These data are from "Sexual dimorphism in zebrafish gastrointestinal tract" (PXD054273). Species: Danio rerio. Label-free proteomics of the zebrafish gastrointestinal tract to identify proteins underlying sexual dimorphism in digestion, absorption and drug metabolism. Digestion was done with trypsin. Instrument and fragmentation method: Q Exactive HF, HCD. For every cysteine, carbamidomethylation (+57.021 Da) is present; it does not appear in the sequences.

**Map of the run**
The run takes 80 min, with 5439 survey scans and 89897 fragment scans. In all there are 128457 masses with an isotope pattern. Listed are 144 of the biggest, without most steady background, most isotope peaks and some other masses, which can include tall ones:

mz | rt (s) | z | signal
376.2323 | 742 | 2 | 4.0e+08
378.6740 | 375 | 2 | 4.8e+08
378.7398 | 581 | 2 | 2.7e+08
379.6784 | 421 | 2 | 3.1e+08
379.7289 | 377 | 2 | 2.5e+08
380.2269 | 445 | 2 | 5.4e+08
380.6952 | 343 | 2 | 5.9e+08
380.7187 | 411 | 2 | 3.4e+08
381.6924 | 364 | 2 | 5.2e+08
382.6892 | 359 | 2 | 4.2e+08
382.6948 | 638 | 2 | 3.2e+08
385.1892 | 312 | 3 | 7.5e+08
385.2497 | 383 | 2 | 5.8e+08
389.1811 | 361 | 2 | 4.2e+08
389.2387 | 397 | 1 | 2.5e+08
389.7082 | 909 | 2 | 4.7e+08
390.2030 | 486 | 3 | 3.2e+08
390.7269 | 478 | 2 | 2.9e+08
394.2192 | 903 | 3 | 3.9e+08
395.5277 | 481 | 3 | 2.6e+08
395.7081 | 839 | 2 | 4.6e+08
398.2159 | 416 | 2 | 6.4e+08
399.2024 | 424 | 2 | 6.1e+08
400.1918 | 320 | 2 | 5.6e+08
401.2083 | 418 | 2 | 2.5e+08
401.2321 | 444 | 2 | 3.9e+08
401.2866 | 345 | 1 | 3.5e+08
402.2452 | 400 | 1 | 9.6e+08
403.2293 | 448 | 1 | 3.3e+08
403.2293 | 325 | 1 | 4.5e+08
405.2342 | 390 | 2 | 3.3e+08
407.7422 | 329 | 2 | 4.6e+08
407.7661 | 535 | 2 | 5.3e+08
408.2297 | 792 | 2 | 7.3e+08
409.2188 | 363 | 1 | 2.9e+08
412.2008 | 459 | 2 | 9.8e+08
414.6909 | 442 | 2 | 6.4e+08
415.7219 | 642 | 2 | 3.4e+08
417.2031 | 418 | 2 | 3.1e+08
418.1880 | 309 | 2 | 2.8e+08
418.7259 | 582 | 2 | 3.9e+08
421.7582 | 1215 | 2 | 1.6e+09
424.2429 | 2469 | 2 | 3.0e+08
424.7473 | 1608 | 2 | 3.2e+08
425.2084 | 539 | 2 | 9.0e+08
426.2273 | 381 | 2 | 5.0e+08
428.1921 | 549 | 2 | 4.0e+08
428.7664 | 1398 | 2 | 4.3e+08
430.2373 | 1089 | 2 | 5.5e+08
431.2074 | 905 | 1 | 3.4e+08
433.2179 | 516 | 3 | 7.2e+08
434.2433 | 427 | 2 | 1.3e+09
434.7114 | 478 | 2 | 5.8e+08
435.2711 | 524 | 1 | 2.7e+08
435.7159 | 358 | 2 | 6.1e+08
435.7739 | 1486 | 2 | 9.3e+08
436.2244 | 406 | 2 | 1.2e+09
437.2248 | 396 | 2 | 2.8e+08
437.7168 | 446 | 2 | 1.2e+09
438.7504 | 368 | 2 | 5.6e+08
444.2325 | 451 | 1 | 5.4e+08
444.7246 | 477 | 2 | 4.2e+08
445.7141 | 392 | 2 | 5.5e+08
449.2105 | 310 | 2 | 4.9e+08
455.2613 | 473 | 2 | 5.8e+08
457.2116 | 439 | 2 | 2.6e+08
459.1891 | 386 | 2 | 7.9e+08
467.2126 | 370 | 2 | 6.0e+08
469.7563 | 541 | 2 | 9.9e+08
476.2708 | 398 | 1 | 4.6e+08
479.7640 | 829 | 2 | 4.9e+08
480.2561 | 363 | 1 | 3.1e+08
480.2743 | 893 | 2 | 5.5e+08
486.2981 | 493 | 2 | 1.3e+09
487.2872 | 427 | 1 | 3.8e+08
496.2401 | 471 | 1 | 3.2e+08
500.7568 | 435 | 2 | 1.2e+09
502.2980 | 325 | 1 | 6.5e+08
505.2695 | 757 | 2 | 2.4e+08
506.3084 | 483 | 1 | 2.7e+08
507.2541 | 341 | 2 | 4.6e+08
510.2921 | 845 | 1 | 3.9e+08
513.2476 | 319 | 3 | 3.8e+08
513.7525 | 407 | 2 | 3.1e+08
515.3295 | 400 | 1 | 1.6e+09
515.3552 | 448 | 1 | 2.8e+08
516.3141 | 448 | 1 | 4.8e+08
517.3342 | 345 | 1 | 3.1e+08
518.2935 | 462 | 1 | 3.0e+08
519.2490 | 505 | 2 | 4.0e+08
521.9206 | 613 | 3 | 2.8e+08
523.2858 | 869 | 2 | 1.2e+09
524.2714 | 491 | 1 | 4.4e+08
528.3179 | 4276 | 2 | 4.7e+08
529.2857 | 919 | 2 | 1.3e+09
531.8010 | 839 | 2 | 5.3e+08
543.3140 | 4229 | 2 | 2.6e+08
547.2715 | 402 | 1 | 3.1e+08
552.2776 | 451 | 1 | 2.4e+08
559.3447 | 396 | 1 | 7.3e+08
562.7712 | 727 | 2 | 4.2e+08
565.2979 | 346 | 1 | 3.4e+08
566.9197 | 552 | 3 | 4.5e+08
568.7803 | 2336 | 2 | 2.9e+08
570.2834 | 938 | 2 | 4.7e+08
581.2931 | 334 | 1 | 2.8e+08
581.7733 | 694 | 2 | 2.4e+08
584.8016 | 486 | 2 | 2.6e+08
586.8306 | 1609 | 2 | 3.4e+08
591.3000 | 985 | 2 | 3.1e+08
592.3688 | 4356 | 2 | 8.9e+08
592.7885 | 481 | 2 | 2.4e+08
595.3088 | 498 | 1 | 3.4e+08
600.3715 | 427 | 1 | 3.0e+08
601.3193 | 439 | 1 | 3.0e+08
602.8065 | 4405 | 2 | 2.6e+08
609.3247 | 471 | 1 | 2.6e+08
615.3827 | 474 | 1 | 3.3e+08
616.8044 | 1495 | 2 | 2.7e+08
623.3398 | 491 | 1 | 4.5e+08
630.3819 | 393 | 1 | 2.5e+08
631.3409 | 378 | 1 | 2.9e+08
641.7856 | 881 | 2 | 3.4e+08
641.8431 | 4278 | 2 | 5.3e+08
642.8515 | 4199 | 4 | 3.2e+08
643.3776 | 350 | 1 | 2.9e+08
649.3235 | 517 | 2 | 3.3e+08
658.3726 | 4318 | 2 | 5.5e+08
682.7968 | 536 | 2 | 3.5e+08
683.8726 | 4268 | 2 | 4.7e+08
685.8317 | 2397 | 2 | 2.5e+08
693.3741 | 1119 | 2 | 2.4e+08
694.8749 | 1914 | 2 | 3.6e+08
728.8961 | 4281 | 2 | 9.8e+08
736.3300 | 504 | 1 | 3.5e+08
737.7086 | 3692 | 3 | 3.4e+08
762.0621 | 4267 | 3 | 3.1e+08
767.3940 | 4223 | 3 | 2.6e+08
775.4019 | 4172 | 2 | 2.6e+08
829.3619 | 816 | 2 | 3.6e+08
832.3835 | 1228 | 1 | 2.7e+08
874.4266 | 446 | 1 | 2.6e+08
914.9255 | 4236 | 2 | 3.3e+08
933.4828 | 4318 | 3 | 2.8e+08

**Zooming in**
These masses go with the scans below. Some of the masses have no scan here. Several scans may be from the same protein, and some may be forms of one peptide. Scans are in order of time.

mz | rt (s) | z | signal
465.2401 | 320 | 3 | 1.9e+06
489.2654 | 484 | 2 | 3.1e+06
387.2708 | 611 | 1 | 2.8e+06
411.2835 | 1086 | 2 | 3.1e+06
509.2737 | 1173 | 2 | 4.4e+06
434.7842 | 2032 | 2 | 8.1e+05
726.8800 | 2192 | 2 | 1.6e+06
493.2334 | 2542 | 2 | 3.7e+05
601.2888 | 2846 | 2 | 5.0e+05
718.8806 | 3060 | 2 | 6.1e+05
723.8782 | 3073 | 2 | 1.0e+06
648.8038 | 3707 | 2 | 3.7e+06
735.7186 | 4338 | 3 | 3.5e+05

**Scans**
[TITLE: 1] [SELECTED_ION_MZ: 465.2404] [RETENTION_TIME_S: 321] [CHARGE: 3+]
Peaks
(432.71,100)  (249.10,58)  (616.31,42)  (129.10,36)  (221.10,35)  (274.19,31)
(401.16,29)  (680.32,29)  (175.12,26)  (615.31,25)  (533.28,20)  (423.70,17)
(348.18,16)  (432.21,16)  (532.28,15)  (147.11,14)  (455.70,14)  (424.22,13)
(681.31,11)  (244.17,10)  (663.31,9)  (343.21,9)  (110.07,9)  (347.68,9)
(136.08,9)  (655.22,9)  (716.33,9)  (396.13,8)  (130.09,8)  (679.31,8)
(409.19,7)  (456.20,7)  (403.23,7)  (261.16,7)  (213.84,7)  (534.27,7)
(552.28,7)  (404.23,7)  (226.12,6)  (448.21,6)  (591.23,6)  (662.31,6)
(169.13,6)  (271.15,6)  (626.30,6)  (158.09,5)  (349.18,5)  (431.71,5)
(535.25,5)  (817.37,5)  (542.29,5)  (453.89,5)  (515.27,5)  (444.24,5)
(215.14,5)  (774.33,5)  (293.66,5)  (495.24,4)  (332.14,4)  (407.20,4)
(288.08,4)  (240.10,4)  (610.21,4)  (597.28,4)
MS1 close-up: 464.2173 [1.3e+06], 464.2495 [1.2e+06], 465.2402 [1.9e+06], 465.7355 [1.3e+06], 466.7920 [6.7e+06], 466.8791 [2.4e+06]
Interpreted peaks: b_2++ = 129.10, y_1 = 147.11, y_3 = 424.22, y_5-NH3 = 663.31, immonium Y = 136.08, y_1-NH3 = 130.09, y_2 = 261.16, y_4-H2O = 534.27, y_4 = 552.28, b_6-NH3++ = 349.18, y_7-NH3++ = 431.71, y_4-NH3 = 535.25, b_5++ = 293.66
Peptide: KKEEAQQQYNK - fairly confident
From: Uncharacterized protein isoform X1 (itih3b.2, A0A8M6Z906)

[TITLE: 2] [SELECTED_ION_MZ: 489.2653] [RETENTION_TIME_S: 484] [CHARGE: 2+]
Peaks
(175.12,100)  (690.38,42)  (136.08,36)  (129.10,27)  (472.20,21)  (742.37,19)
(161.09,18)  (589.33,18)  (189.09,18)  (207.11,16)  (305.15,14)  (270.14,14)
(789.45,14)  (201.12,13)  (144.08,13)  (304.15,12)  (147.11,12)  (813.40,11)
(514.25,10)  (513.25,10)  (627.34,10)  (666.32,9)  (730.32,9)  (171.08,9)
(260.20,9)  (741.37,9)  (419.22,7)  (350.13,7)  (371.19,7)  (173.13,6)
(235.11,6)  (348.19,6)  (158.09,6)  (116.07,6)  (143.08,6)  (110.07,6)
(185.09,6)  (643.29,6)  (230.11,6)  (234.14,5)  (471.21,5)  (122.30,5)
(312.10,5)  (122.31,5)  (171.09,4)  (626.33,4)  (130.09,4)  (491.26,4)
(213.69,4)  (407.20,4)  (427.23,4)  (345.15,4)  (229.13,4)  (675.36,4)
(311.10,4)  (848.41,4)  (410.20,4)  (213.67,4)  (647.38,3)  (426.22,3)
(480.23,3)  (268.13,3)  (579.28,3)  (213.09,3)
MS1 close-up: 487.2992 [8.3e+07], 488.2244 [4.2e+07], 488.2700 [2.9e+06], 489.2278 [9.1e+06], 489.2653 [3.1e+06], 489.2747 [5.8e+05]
Interpreted peaks: y_7 = 690.38, y_1-H2O = 129.10, a_2 = 161.09, y_6 = 589.33, b_2 = 189.09, b_3-H2O = 270.14, y_8 = 789.45, y_1 = 147.11, b_9-H2O = 813.40, b_2-H2O = 171.08, y_4 = 419.22, b_4-H2O = 371.19, y_3 = 348.19, y_2 = 234.14, y_1-NH3 = 130.09
Peptide: TSVTVAANSK - confident
From: Uncharacterized protein isoform X1 (itih3b.2, A0A8M6Z906)

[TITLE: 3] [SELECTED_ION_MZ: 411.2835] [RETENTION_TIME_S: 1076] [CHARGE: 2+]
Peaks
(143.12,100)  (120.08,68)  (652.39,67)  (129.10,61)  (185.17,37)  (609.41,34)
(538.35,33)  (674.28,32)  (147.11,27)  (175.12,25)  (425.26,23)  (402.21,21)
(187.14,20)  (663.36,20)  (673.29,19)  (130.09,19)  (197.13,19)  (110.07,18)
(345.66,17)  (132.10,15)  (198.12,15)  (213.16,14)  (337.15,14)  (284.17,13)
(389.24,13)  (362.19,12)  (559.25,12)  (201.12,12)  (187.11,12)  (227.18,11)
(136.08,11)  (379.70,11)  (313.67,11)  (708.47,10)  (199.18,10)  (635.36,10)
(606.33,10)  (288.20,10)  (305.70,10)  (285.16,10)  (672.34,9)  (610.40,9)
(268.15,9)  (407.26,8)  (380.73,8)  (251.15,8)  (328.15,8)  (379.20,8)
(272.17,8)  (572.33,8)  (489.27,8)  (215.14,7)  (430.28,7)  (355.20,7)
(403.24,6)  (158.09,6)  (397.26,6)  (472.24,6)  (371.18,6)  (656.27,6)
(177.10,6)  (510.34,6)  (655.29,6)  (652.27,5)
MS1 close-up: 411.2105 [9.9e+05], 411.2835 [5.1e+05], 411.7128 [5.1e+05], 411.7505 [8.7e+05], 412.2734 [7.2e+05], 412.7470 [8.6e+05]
Interpreted peaks: y_1-H2O = 129.10, a_2 = 185.17, y_5 = 609.41, y_1 = 147.11, y_1-NH3 = 130.09, immonium H = 110.07, b_2 = 213.16, y_2 = 284.17, y_6 = 708.47, y_3 = 397.26, y_4 = 510.34
Peptide: IVVLLHK - confident
From: Uncharacterized protein isoform X1 (itih3b.2, A0A8M6Z906)

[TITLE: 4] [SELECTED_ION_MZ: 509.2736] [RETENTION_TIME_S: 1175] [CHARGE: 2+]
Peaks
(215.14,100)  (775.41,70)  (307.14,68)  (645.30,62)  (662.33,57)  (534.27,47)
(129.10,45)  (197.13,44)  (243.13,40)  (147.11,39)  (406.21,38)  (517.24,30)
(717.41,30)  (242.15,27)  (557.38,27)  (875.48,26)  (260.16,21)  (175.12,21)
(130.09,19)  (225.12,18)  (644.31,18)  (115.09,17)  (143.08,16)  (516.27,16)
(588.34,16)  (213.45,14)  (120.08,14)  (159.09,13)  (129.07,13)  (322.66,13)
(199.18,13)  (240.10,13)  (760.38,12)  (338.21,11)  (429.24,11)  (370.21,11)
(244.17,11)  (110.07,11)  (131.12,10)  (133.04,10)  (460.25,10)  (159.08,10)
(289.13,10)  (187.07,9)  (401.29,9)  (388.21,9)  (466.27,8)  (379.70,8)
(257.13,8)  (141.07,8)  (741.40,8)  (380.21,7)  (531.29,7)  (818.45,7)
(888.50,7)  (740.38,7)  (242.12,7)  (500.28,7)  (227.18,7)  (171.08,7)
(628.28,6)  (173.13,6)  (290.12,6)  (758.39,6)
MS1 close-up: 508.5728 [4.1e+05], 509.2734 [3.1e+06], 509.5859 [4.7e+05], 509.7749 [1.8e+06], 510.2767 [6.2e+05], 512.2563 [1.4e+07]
Interpreted peaks: a_2 = 215.14, y_6 = 775.41, y_2 = 307.14, y_5-NH3 = 645.30, y_5 = 662.33, y_4 = 534.27, y_1-H2O = 129.10, b_2 = 243.13, y_1 = 147.11, y_3 = 406.21, y_4-NH3 = 517.24, LQ internal = 242.15, y_1-NH3 = 130.09, b_2-H2O = 225.12, LL-CO internal = 199.18, b_3-H2O = 338.21, LQQ internal = 370.21, immonium C(cam) = 133.04, y_2-H2O = 289.13, y_6++ = 388.21, b_4-H2O = 466.27, y_6-NH3++ = 379.70, QQ internal = 257.13, y_7 = 888.50, LL internal = 227.18, y_2-NH3 = 290.12, y_6-NH3 = 758.39
Peptide: ELLQQVCK - confident
From: Propionate--CoA ligase (acss2, F1QAA7)

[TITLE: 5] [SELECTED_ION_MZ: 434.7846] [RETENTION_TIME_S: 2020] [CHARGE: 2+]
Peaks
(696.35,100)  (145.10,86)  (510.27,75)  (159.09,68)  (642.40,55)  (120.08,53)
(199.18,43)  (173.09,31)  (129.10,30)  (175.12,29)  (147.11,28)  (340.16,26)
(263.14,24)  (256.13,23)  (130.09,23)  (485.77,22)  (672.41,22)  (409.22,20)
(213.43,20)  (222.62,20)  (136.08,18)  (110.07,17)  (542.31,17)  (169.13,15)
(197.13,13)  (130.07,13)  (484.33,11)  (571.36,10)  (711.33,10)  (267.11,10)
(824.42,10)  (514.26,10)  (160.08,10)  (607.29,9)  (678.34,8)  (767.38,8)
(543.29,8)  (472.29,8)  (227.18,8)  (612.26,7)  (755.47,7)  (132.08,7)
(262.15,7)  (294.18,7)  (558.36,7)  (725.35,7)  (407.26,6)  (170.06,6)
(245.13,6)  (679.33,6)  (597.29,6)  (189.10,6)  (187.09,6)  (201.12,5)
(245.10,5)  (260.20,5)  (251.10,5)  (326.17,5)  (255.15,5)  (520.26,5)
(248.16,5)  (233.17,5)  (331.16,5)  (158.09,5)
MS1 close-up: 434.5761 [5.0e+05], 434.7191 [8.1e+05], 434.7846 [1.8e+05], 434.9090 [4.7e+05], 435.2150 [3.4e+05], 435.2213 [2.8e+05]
Interpreted peaks: y_6 = 642.40, a_2 = 199.18, y_1 = 175.12, y_4 = 484.33, b_2 = 227.18, y_7 = 755.47, y_1-NH3 = 158.09
Peptide: LLSAPVIR - fairly confident; ILPVSALR - doubtful
More than one peptide fits the precursor and some of the fragments.
From: Uncharacterized protein isoform X1 (itih3b.2, A0A8M6Z906)
Further peaks fit a co-eluting peptide: TAWTFSR (2+, m/z 434.72): b_2 = 173.09, y_2 = 262.15, y_3 = 409.22, y_4 = 510.27, b_5 = 607.29, y_5 = 696.35

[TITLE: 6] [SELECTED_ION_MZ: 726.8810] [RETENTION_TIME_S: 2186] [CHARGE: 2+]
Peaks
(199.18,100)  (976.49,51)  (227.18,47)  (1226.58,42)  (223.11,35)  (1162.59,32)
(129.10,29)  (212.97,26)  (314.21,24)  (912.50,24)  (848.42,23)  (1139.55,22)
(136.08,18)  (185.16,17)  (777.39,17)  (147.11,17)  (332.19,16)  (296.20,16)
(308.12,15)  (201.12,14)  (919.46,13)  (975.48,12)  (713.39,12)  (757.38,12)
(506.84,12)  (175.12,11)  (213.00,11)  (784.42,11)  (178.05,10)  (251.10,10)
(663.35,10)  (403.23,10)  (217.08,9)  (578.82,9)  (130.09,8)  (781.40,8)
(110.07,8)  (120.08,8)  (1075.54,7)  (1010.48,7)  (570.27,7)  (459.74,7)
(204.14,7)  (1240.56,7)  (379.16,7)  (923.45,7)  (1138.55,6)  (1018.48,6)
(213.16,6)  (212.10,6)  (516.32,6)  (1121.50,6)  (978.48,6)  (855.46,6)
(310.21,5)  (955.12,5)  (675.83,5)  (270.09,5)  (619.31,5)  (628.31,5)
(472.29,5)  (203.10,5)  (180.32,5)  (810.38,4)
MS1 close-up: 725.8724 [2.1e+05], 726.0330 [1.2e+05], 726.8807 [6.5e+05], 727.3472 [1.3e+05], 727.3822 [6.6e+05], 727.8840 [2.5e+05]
Interpreted peaks: a_2 = 199.18, y_10 = 976.49, b_2 = 227.18, y_12 = 1226.58, SY-CO internal = 223.11, y_12-CH4SO = 1162.59, y_1-H2O = 129.10, b_3 = 314.21, y_8 = 848.42, y_11 = 1139.55, immonium Y = 136.08, y_7 = 777.39, y_1 = 147.11, y_3 = 332.19, b_3-H2O = 296.20, SYG internal = 308.12, IS internal = 201.12, y_9 = 919.46, y_7-CH4SO = 713.39, SY internal = 251.10, y_6 = 663.35, y_4 = 403.23, y_1-NH3 = 130.09, y_11++ = 570.27, SYGA internal = 379.16, y_5 = 516.32, y_9-CH4SO = 855.46
Peptide: LISYGAANM(+15.99)LAGQK - confident
From: Synaptic vesicle membrane protein VAT-1 homolog (vat1, Q8JFV8)

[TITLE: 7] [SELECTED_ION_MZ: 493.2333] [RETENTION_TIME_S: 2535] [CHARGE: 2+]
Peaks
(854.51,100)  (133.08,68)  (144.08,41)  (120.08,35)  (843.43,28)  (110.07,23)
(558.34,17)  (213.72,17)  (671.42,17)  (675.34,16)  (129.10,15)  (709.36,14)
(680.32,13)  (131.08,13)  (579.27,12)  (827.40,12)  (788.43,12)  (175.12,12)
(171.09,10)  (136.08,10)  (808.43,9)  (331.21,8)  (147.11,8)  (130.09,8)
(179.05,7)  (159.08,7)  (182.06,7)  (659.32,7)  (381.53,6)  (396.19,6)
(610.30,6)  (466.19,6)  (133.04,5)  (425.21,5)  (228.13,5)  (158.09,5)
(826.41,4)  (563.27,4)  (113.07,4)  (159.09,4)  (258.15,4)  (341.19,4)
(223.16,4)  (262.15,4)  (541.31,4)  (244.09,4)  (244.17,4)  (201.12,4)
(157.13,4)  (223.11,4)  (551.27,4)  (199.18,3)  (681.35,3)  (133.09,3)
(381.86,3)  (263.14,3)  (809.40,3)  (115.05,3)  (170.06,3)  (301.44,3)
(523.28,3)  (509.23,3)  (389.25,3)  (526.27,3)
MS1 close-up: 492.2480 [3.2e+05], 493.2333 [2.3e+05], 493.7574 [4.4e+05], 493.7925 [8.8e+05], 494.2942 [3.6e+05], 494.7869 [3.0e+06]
Interpreted peaks: immonium F = 120.08, b_6 = 680.32, a_2 = 131.08, y_4 = 579.27, y_6 = 827.40, y_1 = 175.12, b_2 = 159.08, y_3 = 466.19, immonium C(cam) = 133.04, y_1-NH3 = 158.09
Peptide: SAFTLCMR - leaning
From: C-reactive protein 3 isoform X1 (crp3, A0AB32TJM2), if the peptide is right

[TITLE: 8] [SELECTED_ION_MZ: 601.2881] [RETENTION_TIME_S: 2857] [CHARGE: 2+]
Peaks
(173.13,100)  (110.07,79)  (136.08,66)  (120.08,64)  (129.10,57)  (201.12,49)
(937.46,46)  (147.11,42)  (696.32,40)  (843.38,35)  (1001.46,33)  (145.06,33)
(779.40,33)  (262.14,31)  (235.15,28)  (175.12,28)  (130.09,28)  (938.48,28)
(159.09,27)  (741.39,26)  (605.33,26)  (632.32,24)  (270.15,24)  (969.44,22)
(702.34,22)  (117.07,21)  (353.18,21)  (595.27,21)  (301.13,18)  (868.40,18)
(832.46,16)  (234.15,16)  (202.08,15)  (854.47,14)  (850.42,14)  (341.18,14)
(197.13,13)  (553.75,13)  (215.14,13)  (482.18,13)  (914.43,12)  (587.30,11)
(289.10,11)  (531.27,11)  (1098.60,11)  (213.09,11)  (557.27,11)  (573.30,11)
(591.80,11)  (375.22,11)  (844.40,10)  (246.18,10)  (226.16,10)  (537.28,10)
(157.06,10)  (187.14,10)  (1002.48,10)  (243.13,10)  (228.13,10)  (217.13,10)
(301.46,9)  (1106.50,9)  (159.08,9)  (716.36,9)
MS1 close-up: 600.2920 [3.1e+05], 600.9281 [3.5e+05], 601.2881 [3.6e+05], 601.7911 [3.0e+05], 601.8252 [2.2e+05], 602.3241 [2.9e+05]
Interpreted peaks: a_2 = 173.13, immonium F = 120.08, b_2 = 201.12, y_8-CH4SO = 937.46, y_5 = 696.32, y_6 = 843.38, y_8 = 1001.46, y_1 = 175.12, y_5-CH4SO = 632.32, b_3-H2O = 270.15, y_4 = 595.27, y_7-CH4SO = 850.42, b_4-H2O = 341.18, y_3 = 482.18, y_7 = 914.43, y_4-CH4SO = 531.27
Peptide: SLSAFTLCM(+15.99)R - confident
From: C-reactive protein 3 isoform X1 (crp3, A0AB32TJM2)

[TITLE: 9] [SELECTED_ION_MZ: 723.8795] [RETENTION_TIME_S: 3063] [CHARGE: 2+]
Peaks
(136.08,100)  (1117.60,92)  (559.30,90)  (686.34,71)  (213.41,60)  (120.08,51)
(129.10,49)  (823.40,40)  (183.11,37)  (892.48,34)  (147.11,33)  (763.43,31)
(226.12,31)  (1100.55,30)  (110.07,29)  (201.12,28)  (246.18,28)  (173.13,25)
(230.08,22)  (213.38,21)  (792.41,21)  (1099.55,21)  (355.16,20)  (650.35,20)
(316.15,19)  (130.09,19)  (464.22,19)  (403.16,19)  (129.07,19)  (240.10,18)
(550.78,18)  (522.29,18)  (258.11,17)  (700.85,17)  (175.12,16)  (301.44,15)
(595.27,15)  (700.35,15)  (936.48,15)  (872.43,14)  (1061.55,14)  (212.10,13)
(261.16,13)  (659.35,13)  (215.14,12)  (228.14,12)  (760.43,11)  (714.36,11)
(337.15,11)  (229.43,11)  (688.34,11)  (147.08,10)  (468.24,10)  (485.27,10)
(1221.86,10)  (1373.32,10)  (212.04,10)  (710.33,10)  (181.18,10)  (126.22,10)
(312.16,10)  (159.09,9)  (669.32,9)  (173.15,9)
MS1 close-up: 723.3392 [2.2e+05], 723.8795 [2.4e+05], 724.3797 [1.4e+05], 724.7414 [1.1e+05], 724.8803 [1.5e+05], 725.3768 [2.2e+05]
Interpreted peaks: y_9 = 1117.60, y_9++ = 559.30, immonium F = 120.08, y_1-H2O = 129.10, b_2-H2O = 183.11, y_7 = 892.48, y_1 = 147.11, y_6 = 763.43, b_2 = 201.12, y_2 = 246.18, a_2 = 173.13, EPQ internal = 355.16, y_5 = 650.35, y_1-NH3 = 130.09, y_9-NH3++ = 550.78, y_4 = 522.29, EPQ-H2O internal = 337.15
Peptide: LSEPQEIQFEVK - confident
From: Uncharacterized protein isoform X1 (itih3b.2, A0A8M6Z906)

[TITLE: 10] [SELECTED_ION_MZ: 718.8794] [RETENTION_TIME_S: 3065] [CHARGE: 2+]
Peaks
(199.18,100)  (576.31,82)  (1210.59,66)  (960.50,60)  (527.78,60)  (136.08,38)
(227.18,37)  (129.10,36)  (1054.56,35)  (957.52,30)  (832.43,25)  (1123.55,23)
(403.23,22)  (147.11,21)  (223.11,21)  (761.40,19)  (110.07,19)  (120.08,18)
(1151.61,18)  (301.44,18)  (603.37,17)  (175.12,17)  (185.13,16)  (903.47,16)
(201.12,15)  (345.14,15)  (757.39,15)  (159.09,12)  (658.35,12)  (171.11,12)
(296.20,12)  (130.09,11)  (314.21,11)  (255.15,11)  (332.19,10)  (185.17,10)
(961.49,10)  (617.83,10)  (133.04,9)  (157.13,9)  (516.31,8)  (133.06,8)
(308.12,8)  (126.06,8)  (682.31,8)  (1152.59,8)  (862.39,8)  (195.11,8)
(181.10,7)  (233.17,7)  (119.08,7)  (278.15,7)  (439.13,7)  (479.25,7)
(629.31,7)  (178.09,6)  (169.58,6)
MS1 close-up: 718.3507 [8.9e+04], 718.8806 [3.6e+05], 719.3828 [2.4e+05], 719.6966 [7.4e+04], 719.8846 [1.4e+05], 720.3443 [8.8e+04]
Relative to scan 6, the neutral mass is about 16.00 Da lighter. Shared peaks include that scan's b_2, b_3, y_1, y_3, y_4 and y_5. Moved by the same mass: that scan's y_7 to 761.40, y_8 to 832.43, y_9 to 903.47, y_10 to 960.50, y_11 to 1123.55.
Interpreted peaks: a_2 = 199.18, y_12 = 1210.59, y_10 = 960.50, immonium Y = 136.08, b_2 = 227.18, y_1-H2O = 129.10, y_8 = 832.43, y_11 = 1123.55, y_4 = 403.23, y_1 = 147.11, y_7 = 761.40, LA internal = 185.13, y_9 = 903.47, IS internal = 201.12, b_7-H2O = 658.35, b_3-H2O = 296.20, y_1-NH3 = 130.09, b_3 = 314.21, y_3 = 332.19, LA-CO internal = 157.13, y_5 = 516.31, SYG internal = 308.12
Peptide: LISYGAANMLAGQK - confident
From: Synaptic vesicle membrane protein VAT-1 homolog (vat1, Q8JFV8)

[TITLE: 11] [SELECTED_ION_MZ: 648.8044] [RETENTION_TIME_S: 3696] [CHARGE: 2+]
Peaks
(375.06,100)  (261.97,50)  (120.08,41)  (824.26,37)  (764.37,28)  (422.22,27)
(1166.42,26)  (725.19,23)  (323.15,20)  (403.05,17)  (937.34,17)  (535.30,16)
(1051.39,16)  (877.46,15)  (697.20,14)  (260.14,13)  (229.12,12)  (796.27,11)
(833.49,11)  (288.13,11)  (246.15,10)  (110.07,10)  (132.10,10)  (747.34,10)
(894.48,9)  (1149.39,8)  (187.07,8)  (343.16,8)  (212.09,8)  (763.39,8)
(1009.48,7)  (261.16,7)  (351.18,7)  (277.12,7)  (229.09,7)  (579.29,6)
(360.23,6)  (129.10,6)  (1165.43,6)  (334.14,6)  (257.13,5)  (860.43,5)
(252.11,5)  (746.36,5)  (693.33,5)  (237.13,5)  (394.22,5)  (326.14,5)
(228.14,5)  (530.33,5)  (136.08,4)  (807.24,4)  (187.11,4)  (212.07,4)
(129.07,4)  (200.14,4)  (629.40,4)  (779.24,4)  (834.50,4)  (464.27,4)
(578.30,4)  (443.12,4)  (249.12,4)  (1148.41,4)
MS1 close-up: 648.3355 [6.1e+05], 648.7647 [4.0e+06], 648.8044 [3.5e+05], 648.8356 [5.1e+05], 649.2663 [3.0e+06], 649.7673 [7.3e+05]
Interpreted peaks: none made
Peptide: no reliable match

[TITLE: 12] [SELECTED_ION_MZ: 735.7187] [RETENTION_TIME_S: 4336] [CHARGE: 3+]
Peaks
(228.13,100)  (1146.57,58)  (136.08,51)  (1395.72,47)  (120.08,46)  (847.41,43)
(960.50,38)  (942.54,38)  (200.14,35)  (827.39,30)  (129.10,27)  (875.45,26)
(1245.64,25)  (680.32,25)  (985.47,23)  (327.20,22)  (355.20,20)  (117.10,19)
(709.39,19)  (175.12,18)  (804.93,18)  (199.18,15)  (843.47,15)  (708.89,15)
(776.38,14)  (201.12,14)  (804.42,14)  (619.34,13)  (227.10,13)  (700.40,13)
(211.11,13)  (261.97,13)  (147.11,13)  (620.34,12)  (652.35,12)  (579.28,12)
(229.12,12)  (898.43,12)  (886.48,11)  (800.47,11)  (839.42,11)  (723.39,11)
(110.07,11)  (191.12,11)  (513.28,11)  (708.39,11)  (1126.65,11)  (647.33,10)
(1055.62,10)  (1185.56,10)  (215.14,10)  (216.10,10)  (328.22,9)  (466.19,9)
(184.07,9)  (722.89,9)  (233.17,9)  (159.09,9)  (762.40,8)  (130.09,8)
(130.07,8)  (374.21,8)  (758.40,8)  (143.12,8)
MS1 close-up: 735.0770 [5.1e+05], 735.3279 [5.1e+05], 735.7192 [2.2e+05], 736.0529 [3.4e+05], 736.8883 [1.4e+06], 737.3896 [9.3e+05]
Interpreted peaks: b_2 = 228.13, y_12 = 1395.72, immonium F = 120.08, a_2 = 200.14, y_6 = 827.39, y_15++ = 875.45, y_5 = 680.32, y_8 = 985.47, PEK internal = 355.20, y_1 = 175.12, b_15-H2O++ = 804.93, b_2-NH3 = 211.11, y_4 = 579.28, y_7 = 898.43, y_10 = 1185.56, y_3 = 466.19, y_13++ = 762.40
Peptide: VQIDPEKPLSLSAFTLCMR - confident
From: C-reactive protein 3 isoform X1 (crp3, A0AB32TJM2)

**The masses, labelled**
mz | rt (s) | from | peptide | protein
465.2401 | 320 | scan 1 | KKEEAQQQYNK | itih3b.2
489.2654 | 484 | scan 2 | TSVTVAANSK | itih3b.2
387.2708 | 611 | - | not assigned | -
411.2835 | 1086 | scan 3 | IVVLLHK | itih3b.2
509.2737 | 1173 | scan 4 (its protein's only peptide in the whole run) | ELLQQVCK | acss2 (rests on one peptide)
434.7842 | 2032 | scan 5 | LLSAPVIR | itih3b.2
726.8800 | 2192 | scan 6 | LISYGAANM(+15.99)LAGQK | vat1
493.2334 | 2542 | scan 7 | SAFTLCMR (uncertain) | crp3, if the peptide is right
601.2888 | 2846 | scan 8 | SLSAFTLCM(+15.99)R | crp3
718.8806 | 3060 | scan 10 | LISYGAANMLAGQK | vat1
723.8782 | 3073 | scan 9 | LSEPQEIQFEVK | itih3b.2
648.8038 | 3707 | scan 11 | not assigned | -
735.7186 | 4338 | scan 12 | VQIDPEKPLSLSAFTLCMR | crp3

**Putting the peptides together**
- Scans 1, 2, 3, 5 and 9: 5 peptides of Uncharacterized protein isoform X1 (itih3b.2, A0A8M6Z906). These scans cover residues 60-71, 96-106, 129-138, 833-839 and 900-907 of its 929 residues.
- Scans 8 and 12: 2 peptides of C-reactive protein 3 isoform X1 (crp3, A0AB32TJM2). These scans cover residues 223-241 of its 410 residues. Scan 7 may belong here too.